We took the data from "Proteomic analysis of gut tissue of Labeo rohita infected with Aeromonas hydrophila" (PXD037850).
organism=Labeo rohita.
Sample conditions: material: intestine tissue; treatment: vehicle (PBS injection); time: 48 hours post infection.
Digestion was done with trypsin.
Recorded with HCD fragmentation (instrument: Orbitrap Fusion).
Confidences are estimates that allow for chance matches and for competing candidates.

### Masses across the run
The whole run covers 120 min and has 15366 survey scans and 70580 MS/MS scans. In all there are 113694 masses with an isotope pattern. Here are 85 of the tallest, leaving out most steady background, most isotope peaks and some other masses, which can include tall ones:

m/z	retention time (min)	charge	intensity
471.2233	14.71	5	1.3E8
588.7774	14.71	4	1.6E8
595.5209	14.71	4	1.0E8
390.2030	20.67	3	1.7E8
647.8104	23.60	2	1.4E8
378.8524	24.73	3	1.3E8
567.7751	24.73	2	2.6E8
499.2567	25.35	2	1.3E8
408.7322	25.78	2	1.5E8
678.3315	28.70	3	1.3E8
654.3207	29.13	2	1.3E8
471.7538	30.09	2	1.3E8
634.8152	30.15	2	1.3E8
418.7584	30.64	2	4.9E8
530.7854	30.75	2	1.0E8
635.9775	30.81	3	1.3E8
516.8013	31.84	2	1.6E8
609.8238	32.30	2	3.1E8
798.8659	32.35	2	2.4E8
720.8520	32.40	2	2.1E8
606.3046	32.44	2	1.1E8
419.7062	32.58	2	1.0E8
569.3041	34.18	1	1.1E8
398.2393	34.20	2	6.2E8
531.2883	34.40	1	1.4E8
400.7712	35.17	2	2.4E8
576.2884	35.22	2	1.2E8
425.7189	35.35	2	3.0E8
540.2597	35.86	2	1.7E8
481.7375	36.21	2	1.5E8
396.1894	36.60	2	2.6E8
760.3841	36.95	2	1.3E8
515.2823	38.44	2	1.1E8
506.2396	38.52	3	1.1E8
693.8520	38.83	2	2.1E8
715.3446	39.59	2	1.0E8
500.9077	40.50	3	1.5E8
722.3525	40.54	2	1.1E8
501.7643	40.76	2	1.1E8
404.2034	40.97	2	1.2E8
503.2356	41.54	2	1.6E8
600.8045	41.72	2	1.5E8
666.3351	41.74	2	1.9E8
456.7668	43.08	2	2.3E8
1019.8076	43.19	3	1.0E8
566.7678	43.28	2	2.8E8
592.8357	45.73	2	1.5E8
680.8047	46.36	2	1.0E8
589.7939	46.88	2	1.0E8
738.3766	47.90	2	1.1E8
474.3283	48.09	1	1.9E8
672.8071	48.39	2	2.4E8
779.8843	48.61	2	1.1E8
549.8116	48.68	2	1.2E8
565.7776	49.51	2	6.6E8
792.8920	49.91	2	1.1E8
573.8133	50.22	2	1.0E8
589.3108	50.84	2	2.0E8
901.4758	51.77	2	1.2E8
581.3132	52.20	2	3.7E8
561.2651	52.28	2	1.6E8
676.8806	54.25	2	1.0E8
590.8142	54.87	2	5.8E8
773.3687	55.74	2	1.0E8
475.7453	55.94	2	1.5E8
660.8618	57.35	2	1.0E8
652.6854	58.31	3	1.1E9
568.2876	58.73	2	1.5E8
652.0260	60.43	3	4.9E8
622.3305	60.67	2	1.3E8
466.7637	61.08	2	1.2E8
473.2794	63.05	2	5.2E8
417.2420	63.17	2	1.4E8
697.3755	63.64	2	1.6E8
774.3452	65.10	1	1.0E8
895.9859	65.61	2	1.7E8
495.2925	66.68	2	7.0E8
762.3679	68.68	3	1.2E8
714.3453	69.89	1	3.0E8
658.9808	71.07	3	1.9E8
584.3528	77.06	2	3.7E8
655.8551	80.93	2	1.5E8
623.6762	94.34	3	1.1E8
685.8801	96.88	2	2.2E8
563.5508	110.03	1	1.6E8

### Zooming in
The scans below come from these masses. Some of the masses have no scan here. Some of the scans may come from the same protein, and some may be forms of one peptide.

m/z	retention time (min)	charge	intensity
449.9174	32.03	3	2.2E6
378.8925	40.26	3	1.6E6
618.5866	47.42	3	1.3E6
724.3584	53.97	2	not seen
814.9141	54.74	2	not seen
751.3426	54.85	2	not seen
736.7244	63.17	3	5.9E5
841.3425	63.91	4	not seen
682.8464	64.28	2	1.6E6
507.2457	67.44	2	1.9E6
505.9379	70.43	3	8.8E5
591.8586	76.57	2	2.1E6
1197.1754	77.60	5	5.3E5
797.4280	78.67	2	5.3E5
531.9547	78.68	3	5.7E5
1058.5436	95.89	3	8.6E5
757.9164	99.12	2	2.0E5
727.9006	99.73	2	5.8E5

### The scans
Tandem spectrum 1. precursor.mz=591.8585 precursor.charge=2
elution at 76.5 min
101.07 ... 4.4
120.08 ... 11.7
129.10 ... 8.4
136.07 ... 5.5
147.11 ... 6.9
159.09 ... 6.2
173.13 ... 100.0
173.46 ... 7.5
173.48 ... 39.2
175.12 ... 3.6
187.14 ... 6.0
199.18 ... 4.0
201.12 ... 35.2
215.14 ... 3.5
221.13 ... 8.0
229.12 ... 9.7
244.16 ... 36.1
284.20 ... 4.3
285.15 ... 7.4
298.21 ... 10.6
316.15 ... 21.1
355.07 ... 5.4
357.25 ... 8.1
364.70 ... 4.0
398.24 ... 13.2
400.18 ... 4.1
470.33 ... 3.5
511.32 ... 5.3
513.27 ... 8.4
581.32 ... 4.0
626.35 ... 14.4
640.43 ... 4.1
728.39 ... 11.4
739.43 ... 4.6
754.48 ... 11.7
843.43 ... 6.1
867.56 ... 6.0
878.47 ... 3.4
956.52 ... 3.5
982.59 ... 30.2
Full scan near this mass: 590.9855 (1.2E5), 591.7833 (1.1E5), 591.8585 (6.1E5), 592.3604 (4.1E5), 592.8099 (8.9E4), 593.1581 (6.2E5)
Putative peptide: TVDINGLLIPK [confident, 99%]
Interpreted peaks: [(173.13, "a2"), (244.16, "y2"), (201.12, "b2"), (982.59, "y9"), (316.15, "b3"), (398.24, "int(INGL)"), (754.48, "y7"), (229.12, "int(DI)"), (129.10, "y1-H2O"), (357.25, "y3"), (285.15, "int(ING)"), (147.11, "y1"), (867.56, "y8"), (284.20, "int(GLL)"), (400.18, "int(DING)"), (640.43, "y6"), (470.33, "y4")]

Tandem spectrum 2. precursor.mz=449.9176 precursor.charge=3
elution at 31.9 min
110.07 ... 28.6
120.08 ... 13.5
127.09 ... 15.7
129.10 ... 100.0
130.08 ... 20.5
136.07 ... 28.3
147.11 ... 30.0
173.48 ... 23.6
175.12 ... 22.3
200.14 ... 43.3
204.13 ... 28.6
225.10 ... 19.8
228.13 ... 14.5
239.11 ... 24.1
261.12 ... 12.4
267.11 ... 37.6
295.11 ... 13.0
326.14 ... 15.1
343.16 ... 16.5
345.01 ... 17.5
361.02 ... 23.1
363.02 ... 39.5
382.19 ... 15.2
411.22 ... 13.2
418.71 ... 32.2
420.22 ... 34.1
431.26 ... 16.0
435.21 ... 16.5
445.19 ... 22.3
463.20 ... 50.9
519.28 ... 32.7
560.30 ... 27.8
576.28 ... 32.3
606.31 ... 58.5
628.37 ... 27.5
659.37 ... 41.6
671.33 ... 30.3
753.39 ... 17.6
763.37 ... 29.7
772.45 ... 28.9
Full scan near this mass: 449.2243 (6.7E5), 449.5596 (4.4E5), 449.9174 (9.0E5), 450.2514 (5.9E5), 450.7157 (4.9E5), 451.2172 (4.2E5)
Putative peptide: THSHILVENLGK [confident, 99%]
Interpreted peaks: [(129.10, "y1-H2O"), (463.20, "b4"), (659.37, "y6"), (576.28, "b5"), (147.11, "y1"), (772.45, "y7"), (110.07, "immonium H"), (204.13, "y2"), (560.30, "y5"), (239.11, "b2"), (445.19, "b4-H2O"), (130.08, "y1-NH3"), (435.21, "a4"), (343.16, "int(VEN)"), (431.26, "y4"), (326.14, "b3")]

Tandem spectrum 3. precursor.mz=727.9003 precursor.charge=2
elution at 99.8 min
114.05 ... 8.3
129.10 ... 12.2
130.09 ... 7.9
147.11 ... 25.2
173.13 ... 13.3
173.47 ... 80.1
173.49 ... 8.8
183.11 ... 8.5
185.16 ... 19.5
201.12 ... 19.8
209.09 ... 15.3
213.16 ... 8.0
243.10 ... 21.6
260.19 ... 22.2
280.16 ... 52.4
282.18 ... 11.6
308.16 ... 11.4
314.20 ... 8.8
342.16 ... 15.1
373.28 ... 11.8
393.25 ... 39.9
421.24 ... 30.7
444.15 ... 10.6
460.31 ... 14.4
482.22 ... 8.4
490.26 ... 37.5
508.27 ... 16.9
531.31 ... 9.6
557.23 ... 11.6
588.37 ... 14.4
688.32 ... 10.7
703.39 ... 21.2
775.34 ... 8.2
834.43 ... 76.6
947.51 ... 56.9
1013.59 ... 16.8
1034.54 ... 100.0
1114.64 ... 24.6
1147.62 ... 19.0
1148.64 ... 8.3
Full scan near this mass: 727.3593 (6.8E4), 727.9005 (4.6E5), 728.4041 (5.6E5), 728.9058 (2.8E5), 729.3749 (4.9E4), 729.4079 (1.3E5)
Putative peptide: (-17.03)-QPVLSIMDQSIIK [confident, 99%]
Interpreted peaks: [(1034.54, "y9"), (834.43, "y7"), (947.51, "y8"), (280.16, "a3"), (393.25, "a4"), (490.26, "b5-H2O"), (421.24, "b4"), (147.11, "y1"), (260.19, "y2"), (703.39, "y6"), (201.12, "int(LS)"), (185.16, "int(VL-CO)"), (1147.62, "y10"), (508.27, "b5"), (209.09, "b2"), (588.37, "y5"), (460.31, "y4"), (173.13, "int(LS-CO)"), (129.10, "y1-H2O"), (373.28, "y3"), (308.16, "b3"), (314.20, "int(LSI)"), (183.11, "int(LS-H2O)"), (213.16, "int(VL)"), (130.09, "y1-NH3")]

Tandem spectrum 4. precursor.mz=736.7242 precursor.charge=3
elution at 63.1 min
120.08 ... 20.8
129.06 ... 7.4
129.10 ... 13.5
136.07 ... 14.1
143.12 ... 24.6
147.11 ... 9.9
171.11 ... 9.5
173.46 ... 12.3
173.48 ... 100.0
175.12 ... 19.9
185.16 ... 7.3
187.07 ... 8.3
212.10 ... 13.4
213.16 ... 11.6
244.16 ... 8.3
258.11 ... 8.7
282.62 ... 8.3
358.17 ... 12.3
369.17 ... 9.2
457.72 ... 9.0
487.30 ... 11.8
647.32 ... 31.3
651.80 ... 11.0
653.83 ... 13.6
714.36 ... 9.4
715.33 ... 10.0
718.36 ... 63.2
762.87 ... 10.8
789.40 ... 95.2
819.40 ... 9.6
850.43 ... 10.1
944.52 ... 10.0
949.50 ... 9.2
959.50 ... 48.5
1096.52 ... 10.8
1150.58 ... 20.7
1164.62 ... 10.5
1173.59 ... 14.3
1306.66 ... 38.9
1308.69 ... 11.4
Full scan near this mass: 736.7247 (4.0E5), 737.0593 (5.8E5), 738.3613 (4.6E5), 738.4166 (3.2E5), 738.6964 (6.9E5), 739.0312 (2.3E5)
Putative peptide: AGETVLIHGASGGVGIAAC(+57.02)QIAR [confident, 99%]
Interpreted peaks: [(789.40, "y7"), (718.36, "y6"), (959.50, "y9"), (1306.66, "b15"), (647.32, "y5"), (143.12, "int(GI-CO)"), (1150.58, "b13"), (175.12, "y1"), (653.83, "b15²⁺"), (487.30, "y4"), (213.16, "int(VL)"), (762.87, "y16²⁺"), (171.11, "int(GI)"), (949.50, "b10"), (258.11, "b3"), (187.07, "int(GE)"), (129.06, "b2"), (185.16, "int(VL-CO)")]

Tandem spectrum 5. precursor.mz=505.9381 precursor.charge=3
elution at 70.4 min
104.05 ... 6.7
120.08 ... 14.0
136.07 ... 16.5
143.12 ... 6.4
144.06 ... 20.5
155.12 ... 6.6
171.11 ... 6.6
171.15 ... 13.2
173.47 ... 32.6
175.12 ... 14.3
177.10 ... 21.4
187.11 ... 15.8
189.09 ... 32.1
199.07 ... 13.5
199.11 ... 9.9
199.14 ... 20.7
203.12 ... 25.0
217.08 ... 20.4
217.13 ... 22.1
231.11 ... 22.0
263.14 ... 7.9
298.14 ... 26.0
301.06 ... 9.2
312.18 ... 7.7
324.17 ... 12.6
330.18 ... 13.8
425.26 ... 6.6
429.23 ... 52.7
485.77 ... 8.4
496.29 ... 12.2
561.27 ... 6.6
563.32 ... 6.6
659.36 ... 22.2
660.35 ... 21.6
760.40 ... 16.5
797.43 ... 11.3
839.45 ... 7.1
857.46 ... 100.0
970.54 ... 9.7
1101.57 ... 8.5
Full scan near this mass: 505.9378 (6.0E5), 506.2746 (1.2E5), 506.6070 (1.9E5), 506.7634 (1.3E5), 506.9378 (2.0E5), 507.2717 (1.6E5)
Putative peptide: DTVVMIPTYALHR [confident, 99%]
Interpreted peaks: [(857.46, "y7"), (429.23, "y7²⁺"), (189.09, "a2"), (298.14, "b3-H2O"), (203.12, "int(VM-CO)"), (659.36, "y5"), (231.11, "int(VM)"), (199.14, "int(VV)"), (217.08, "b2"), (136.07, "immonium Y"), (760.40, "y6"), (175.12, "y1"), (330.18, "y5²⁺"), (199.07, "b2-H2O"), (171.15, "int(VV-CO)"), (496.29, "y4"), (199.11, "int(PT)"), (970.54, "y8"), (1101.57, "y9"), (485.77, "y8²⁺"), (312.18, "y2"), (839.45, "y7-H2O"), (104.05, "immonium M"), (425.26, "y3"), (171.11, "int(PT-CO)")]

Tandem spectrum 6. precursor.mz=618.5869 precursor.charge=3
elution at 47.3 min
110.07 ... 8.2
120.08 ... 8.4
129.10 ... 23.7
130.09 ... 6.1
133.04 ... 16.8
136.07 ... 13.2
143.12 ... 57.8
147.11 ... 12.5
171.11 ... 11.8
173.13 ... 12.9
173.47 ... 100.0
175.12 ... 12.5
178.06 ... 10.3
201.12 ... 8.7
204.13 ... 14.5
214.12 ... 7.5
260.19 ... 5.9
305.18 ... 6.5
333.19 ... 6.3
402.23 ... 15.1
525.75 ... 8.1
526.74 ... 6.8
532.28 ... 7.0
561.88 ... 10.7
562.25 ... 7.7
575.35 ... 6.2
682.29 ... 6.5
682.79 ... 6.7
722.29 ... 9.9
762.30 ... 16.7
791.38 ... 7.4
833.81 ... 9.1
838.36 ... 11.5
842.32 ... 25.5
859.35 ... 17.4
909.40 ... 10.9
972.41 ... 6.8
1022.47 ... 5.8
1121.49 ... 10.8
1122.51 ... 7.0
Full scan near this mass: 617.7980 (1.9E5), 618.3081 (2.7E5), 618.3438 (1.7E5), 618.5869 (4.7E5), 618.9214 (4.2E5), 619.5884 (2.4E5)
Putative peptide: AVC(+57.02)C(+57.02)EDFIHC(+57.02)C(+57.02)PTGK [confident, 99%]
Interpreted peaks: [(143.12, "a2"), (842.32, "y13²⁺"), (129.10, "y1-H2O"), (859.35, "y7"), (133.04, "immonium C(cam)"), (762.30, "y12²⁺"), (402.23, "y4"), (204.13, "y2"), (147.11, "y1"), (171.11, "b2"), (561.88, "y13³⁺"), (722.29, "y6"), (833.81, "y13-NH3²⁺"), (120.08, "immonium F"), (110.07, "immonium H"), (682.79, "y11²⁺ 13C"), (305.18, "y3"), (682.29, "y11²⁺"), (130.09, "y1-NH3")]

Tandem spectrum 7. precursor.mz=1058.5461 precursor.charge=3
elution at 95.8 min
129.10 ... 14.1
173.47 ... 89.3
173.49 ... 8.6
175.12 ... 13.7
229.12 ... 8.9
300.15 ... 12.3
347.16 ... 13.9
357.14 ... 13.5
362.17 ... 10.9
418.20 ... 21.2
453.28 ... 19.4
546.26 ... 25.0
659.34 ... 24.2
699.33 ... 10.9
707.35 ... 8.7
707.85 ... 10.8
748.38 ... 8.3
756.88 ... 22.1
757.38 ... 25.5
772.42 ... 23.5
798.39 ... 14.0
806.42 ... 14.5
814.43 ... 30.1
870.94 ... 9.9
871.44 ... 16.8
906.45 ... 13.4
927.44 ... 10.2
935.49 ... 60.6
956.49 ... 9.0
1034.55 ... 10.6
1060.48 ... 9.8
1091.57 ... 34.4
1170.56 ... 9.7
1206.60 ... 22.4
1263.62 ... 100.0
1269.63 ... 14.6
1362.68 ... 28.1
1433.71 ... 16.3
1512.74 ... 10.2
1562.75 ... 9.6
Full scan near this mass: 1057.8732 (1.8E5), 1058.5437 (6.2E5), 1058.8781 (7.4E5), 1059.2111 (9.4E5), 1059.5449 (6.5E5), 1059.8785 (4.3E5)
Putative peptide: KPNLPYTPGSDVSGVVEAVGDGVYLLQAGDR [confident, 99%]
Interpreted peaks: [(1263.62, "y12"), (935.49, "y8"), (1091.57, "y10"), (814.43, "b7"), (1362.68, "y13"), (757.38, "b15²⁺ 13C"), (546.26, "y5"), (659.34, "y6"), (772.42, "y7"), (1206.60, "y11"), (756.88, "b15²⁺"), (418.20, "y4"), (453.28, "b4"), (871.44, "b17²⁺ 13C"), (1433.71, "b29-H2O²⁺"), (1269.63, "b12"), (806.42, "b16²⁺"), (347.16, "y3"), (175.12, "y1"), (357.14, "int(PGSD)"), (906.45, "b18²⁺"), (300.15, "int(VEA)"), (362.17, "int(PYT)"), (707.85, "b14²⁺ 13C"), (1034.55, "y9"), (1512.74, "b15"), (870.94, "b17²⁺"), (1170.56, "b11"), (1562.75, "y15"), (229.12, "int(VE)"), (707.35, "b14²⁺"), (748.38, "b15-NH3²⁺")]

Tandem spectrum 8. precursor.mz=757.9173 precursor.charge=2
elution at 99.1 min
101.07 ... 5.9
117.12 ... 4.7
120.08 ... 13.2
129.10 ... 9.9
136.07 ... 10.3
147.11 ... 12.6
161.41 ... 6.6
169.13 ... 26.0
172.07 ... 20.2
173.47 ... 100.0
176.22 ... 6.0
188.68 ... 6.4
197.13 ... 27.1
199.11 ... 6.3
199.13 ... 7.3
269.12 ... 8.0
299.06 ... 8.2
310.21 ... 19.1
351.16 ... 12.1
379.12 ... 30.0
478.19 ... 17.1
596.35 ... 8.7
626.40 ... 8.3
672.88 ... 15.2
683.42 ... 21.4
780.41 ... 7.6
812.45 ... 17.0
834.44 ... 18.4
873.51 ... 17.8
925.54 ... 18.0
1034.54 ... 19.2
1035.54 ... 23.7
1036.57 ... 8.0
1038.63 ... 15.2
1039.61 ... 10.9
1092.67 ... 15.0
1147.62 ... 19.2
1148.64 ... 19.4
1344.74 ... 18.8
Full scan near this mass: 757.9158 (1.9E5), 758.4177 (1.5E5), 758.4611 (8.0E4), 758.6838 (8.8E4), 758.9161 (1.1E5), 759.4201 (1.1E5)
Relative to scan 3, this peptide measures about 60.03 Da heavier. Shared peaks include scan 3's y1, y7, y9 and y10. Shifted by that mass: scan 3's b2 to 269.12.
Putative peptide: (+43.01)-QPVLSIMDQSIIK [probable, 85%]
Interpreted peaks: [(1035.54, "y9 13C"), (172.07, "b1"), (1147.62, "y10"), (1034.54, "y9"), (834.44, "y7"), (147.11, "y1"), (351.16, "b3-NH3"), (129.10, "y1-H2O"), (269.12, "b2"), (101.07, "immonium Q")]

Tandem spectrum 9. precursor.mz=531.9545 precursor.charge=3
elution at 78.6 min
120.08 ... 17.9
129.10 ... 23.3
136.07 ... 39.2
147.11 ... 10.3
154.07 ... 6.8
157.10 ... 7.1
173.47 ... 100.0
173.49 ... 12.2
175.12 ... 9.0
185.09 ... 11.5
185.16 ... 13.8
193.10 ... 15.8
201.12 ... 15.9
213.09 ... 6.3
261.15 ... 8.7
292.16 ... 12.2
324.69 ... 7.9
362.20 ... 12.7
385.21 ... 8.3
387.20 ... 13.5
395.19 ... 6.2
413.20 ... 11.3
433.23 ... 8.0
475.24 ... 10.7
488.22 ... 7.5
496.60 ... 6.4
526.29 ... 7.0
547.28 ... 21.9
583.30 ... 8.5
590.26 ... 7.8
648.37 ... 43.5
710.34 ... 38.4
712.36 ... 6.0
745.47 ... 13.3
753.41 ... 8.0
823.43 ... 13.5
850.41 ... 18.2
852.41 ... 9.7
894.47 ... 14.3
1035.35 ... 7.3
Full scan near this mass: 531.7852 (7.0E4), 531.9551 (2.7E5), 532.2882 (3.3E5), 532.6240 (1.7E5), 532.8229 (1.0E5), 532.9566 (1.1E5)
Putative peptide: ETSIIGVALYNATNK [confident, 99%]
Interpreted peaks: [(136.07, "immonium Y"), (710.34, "y6"), (129.10, "y1-H2O"), (547.28, "y5"), (362.20, "y3"), (413.20, "b4-H2O"), (147.11, "y1"), (261.15, "y2"), (583.30, "b6-H2O"), (433.23, "y4"), (753.41, "b8-H2O"), (526.29, "b5-H2O"), (213.09, "b2-H2O")]

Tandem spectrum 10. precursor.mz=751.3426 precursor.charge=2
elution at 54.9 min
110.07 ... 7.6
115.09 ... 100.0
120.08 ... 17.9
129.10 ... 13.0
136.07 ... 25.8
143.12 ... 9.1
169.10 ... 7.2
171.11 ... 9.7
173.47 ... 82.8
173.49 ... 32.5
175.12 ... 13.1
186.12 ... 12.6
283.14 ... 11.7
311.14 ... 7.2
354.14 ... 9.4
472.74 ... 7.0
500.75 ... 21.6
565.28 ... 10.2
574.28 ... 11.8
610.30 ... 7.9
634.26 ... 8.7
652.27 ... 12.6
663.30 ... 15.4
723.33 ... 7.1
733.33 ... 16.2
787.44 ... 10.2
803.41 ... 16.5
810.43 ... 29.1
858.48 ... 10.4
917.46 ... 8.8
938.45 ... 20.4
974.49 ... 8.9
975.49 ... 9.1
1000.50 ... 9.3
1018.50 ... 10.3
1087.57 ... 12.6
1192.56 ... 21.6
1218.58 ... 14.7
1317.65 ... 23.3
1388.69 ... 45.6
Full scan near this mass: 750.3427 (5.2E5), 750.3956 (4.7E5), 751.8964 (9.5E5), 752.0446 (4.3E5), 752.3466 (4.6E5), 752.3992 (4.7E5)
Putative peptide: no reliable match

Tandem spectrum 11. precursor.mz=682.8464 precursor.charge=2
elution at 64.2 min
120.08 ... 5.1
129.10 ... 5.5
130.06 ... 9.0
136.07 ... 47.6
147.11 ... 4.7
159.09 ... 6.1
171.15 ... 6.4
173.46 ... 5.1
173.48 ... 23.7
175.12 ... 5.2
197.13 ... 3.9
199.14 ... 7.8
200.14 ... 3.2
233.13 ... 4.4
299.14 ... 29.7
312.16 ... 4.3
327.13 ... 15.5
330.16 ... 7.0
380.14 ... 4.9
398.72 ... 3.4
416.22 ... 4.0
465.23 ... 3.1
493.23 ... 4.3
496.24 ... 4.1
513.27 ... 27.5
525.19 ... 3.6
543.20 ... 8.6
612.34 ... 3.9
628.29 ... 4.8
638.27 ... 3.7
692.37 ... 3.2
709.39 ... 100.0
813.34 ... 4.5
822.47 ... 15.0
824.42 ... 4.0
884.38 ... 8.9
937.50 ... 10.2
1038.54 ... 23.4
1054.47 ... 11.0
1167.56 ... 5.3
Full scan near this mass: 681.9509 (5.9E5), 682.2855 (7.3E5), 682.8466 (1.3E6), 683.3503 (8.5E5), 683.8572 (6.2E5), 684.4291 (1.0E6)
Putative peptide: YYTDLPVPSPGR [confident, 99%]
Interpreted peaks: [(709.39, "y7"), (136.07, "immonium Y"), (299.14, "a2"), (513.27, "y5"), (1038.54, "y10"), (327.13, "b2"), (822.47, "y8"), (937.50, "y9"), (543.20, "b4"), (330.16, "int(TDL)"), (175.12, "y1"), (380.14, "int(YTD)"), (312.16, "y3-NH3"), (496.24, "y5-NH3"), (416.22, "y4"), (612.34, "y6"), (197.13, "int(PV)"), (638.27, "b5-H2O"), (525.19, "b4-H2O"), (692.37, "y7-NH3")]

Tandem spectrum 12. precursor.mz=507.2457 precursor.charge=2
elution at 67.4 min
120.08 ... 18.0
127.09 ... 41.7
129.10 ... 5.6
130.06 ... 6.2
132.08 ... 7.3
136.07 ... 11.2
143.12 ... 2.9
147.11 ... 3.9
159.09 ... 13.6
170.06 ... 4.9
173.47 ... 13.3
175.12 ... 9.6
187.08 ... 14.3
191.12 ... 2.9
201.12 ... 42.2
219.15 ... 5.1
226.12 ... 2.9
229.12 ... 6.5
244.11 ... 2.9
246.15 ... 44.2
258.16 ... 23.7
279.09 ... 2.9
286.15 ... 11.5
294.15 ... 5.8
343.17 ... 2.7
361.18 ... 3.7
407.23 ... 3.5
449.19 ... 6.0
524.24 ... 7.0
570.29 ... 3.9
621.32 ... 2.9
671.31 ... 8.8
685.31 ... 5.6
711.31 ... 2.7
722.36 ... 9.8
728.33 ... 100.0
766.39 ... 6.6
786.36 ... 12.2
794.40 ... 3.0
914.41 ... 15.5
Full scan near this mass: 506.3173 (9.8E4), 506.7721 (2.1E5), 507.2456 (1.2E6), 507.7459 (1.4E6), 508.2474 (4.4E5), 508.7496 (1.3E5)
Putative peptide: VWGFYDAR [confident, 99%]
Interpreted peaks: [(728.33, "y6"), (246.15, "y2"), (258.16, "a2"), (120.08, "immonium F"), (914.41, "y7"), (159.09, "immonium W"), (286.15, "b2"), (136.07, "immonium Y"), (175.12, "y1"), (671.31, "y5"), (524.24, "y4"), (449.19, "y7-NH3²⁺"), (361.18, "y3"), (244.11, "int(WG)"), (279.09, "int(YD)"), (343.17, "b3"), (711.31, "y6-NH3")]

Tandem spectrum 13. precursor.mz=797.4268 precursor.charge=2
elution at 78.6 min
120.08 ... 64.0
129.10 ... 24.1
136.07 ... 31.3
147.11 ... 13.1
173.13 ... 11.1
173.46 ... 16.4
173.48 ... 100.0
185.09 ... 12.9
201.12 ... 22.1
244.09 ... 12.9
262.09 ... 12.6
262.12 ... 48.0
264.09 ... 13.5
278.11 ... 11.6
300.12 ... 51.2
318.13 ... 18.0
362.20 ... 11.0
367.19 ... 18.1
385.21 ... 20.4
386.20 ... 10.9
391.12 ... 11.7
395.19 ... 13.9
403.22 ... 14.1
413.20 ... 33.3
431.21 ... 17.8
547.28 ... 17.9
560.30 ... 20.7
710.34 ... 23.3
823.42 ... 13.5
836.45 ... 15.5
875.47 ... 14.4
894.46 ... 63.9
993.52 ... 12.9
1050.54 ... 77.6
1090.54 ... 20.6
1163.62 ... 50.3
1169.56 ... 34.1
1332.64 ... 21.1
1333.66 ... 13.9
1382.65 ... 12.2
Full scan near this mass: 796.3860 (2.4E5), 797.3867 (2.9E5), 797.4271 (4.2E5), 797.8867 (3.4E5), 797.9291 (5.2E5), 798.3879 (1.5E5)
Same neutral mass as scan 9, at another charge and at about the same time. Recurring here: that scan's y1, y3, y5 and y6.
Putative peptide: ETSIIGVALYNATNK [confident, 99%]
Interpreted peaks: [(1050.54, "y10"), (894.46, "y8"), (300.12, "b3-H2O"), (1163.62, "y11"), (413.20, "b4-H2O"), (136.07, "immonium Y"), (129.10, "y1-H2O"), (710.34, "y6"), (201.12, "int(SI)"), (318.13, "b3"), (547.28, "y5"), (431.21, "b4"), (403.22, "a4"), (823.42, "y7"), (147.11, "y1"), (993.52, "y9"), (278.11, "int(YN)"), (173.13, "int(SI-CO)"), (362.20, "y3")]

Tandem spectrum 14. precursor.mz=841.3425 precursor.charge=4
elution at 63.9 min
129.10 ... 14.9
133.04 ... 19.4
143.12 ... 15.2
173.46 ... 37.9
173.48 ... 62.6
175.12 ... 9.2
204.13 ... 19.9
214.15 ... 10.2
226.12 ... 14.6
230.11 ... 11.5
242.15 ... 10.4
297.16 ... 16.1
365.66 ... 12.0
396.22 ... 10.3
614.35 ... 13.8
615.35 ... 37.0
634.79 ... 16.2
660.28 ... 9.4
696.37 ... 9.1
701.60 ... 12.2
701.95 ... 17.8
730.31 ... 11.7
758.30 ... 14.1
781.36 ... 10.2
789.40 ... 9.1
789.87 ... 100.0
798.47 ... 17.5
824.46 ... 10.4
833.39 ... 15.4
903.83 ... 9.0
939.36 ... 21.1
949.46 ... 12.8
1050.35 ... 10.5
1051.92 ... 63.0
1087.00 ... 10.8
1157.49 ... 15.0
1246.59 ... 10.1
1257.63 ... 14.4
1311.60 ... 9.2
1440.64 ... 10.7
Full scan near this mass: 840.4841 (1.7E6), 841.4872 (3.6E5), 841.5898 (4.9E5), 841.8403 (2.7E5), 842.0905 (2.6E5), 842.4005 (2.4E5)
Putative peptide: TQEGGWAC(+57.02)C(+57.02)PLPQAVC(+57.02)C(+57.02)EDFTHC(+57.02)C(+57.02)PHGK [probable, 90%]
Interpreted peaks: [(1051.92, "y17²⁺"), (939.36, "y15²⁺"), (204.13, "y2"), (133.04, "immonium C(cam)"), (297.16, "int(PQA)"), (129.10, "y1-H2O"), (758.30, "y6"), (701.60, "y17³⁺"), (730.31, "b7"), (230.11, "b2"), (1050.35, "b9"), (396.22, "int(PQAV)"), (903.83, "y14²⁺")]

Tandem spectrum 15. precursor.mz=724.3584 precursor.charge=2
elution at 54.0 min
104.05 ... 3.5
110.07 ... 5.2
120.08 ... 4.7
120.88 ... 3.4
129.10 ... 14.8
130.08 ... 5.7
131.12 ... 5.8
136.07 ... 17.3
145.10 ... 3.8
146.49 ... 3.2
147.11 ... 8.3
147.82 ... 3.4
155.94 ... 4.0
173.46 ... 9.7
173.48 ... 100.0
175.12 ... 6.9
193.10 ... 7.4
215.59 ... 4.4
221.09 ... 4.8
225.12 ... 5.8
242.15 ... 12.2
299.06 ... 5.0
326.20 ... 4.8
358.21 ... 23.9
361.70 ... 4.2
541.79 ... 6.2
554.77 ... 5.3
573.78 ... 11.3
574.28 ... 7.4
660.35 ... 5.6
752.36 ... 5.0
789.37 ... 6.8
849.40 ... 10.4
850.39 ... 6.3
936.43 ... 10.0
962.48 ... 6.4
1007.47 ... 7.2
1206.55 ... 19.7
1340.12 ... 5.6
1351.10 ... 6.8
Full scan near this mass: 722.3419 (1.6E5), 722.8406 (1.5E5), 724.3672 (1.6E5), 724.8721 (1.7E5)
Putative peptide: LQDEIDQTFPNK [probable, 90%]
Interpreted peaks: [(358.21, "y3"), (1206.55, "y10"), (129.10, "y1-H2O"), (242.15, "b2"), (849.40, "y7"), (147.11, "y1"), (962.48, "y8"), (225.12, "b2-NH3"), (130.08, "y1-NH3"), (120.08, "immonium F")]

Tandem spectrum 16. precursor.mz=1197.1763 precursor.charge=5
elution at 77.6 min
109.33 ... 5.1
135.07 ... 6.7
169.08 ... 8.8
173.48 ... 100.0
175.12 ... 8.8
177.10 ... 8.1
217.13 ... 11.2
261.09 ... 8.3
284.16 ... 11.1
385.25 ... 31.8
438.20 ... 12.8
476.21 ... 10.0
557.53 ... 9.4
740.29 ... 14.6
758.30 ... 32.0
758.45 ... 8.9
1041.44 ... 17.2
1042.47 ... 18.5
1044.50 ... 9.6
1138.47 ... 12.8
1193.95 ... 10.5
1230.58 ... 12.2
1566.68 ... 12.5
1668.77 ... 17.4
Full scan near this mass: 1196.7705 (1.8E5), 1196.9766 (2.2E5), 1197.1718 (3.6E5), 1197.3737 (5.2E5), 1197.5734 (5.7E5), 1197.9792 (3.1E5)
Putative peptide: not identified

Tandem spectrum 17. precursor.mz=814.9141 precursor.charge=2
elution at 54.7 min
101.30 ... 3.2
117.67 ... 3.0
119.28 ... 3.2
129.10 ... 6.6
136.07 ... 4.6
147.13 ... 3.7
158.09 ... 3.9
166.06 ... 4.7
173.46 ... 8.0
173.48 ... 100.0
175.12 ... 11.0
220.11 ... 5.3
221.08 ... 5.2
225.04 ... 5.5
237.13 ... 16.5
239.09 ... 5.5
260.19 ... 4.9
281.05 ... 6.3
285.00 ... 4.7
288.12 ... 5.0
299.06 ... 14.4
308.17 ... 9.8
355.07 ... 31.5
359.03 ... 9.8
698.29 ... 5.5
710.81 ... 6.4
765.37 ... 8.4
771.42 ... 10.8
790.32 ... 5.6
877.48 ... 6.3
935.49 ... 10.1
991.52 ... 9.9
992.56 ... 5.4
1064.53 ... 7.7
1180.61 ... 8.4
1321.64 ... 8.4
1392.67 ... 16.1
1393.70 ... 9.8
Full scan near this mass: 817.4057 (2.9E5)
Putative peptide: VHAC(+57.02)GINPVETYIR [probable, 90%]
Interpreted peaks: [(237.13, "b2"), (1392.67, "y12"), (175.12, "y1"), (991.52, "y8"), (308.17, "b3"), (1321.64, "y11"), (765.37, "y13²⁺"), (877.48, "y7"), (136.07, "immonium Y"), (158.09, "y1-NH3")]

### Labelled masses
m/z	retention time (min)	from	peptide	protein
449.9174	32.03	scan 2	THSHILVENLGK	Cytochrome P450 3A (A0A498NVD6)
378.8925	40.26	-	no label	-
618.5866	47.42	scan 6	AVC(+57.02)C(+57.02)EDFIHC(+57.02)C(+57.02)PTGK	Progranulin (A0ABQ8MTZ9)
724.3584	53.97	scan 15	LQDEIDQTFPNK	Cytochrome P450 3A (A0A498NVD6)
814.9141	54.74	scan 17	VHAC(+57.02)GINPVETYIR	Quinone oxidoreductase (A0A498P4F6)
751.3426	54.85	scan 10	no label	-
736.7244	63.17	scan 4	AGETVLIHGASGGVGIAAC(+57.02)QIAR	Quinone oxidoreductase (A0A498P4F6)
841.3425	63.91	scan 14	TQEGGWAC(+57.02)C(+57.02)PLPQAVC(+57.02)C(+57.02)EDFTHC(+57.02)C(+57.02)PHGK	Progranulin (A0ABQ8MTZ9)
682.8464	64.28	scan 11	YYTDLPVPSPGR	Quinone oxidoreductase (A0A498P4F6)
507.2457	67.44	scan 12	VWGFYDAR	Cytochrome P450 3A (A0A498NVD6)
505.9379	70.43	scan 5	DTVVMIPTYALHR	Cytochrome P450 3A (A0A498NVD6)
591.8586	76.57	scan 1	TVDINGLLIPK	Cytochrome P450 3A (A0A498NVD6)
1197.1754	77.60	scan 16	no label	-
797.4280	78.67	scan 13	ETSIIGVALYNATNK	Quinone oxidoreductase (A0A498P4F6)
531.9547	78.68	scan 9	ETSIIGVALYNATNK	Quinone oxidoreductase (A0A498P4F6)
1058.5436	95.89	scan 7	KPNLPYTPGSDVSGVVEAVGDGVYLLQAGDR	Quinone oxidoreductase (A0A498P4F6)
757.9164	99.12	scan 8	(+43.01)-QPVLSIMDQSIIK	Cytochrome P450 3A (A0A498NVD6)
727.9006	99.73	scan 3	(-17.03)-QPVLSIMDQSIIK	Cytochrome P450 3A (A0A498NVD6)

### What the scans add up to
- Scans 1, 2, 3, 5, 8, 12 and 15: 6 peptides of Cytochrome P450 3A (ROHU_014135, A0A498NVD6). These scans cover residues 71-91, 151-162, 339-350 and 388-411 of its 610 residues.
- Scans 4, 7, 9, 11, 13 and 17: 5 peptides of Quinone oxidoreductase (ROHU_000514, A0A498P4F6). These scans cover residues 49-60, 67-80, 87-117, 173-195 and 288-302 of its 354 residues.
- Scans 6 and 14: 2 peptides of Progranulin (H4Q32_010157, A0ABQ8MTZ9). These scans cover residues 365-379 and 437-464 of its 1148 residues.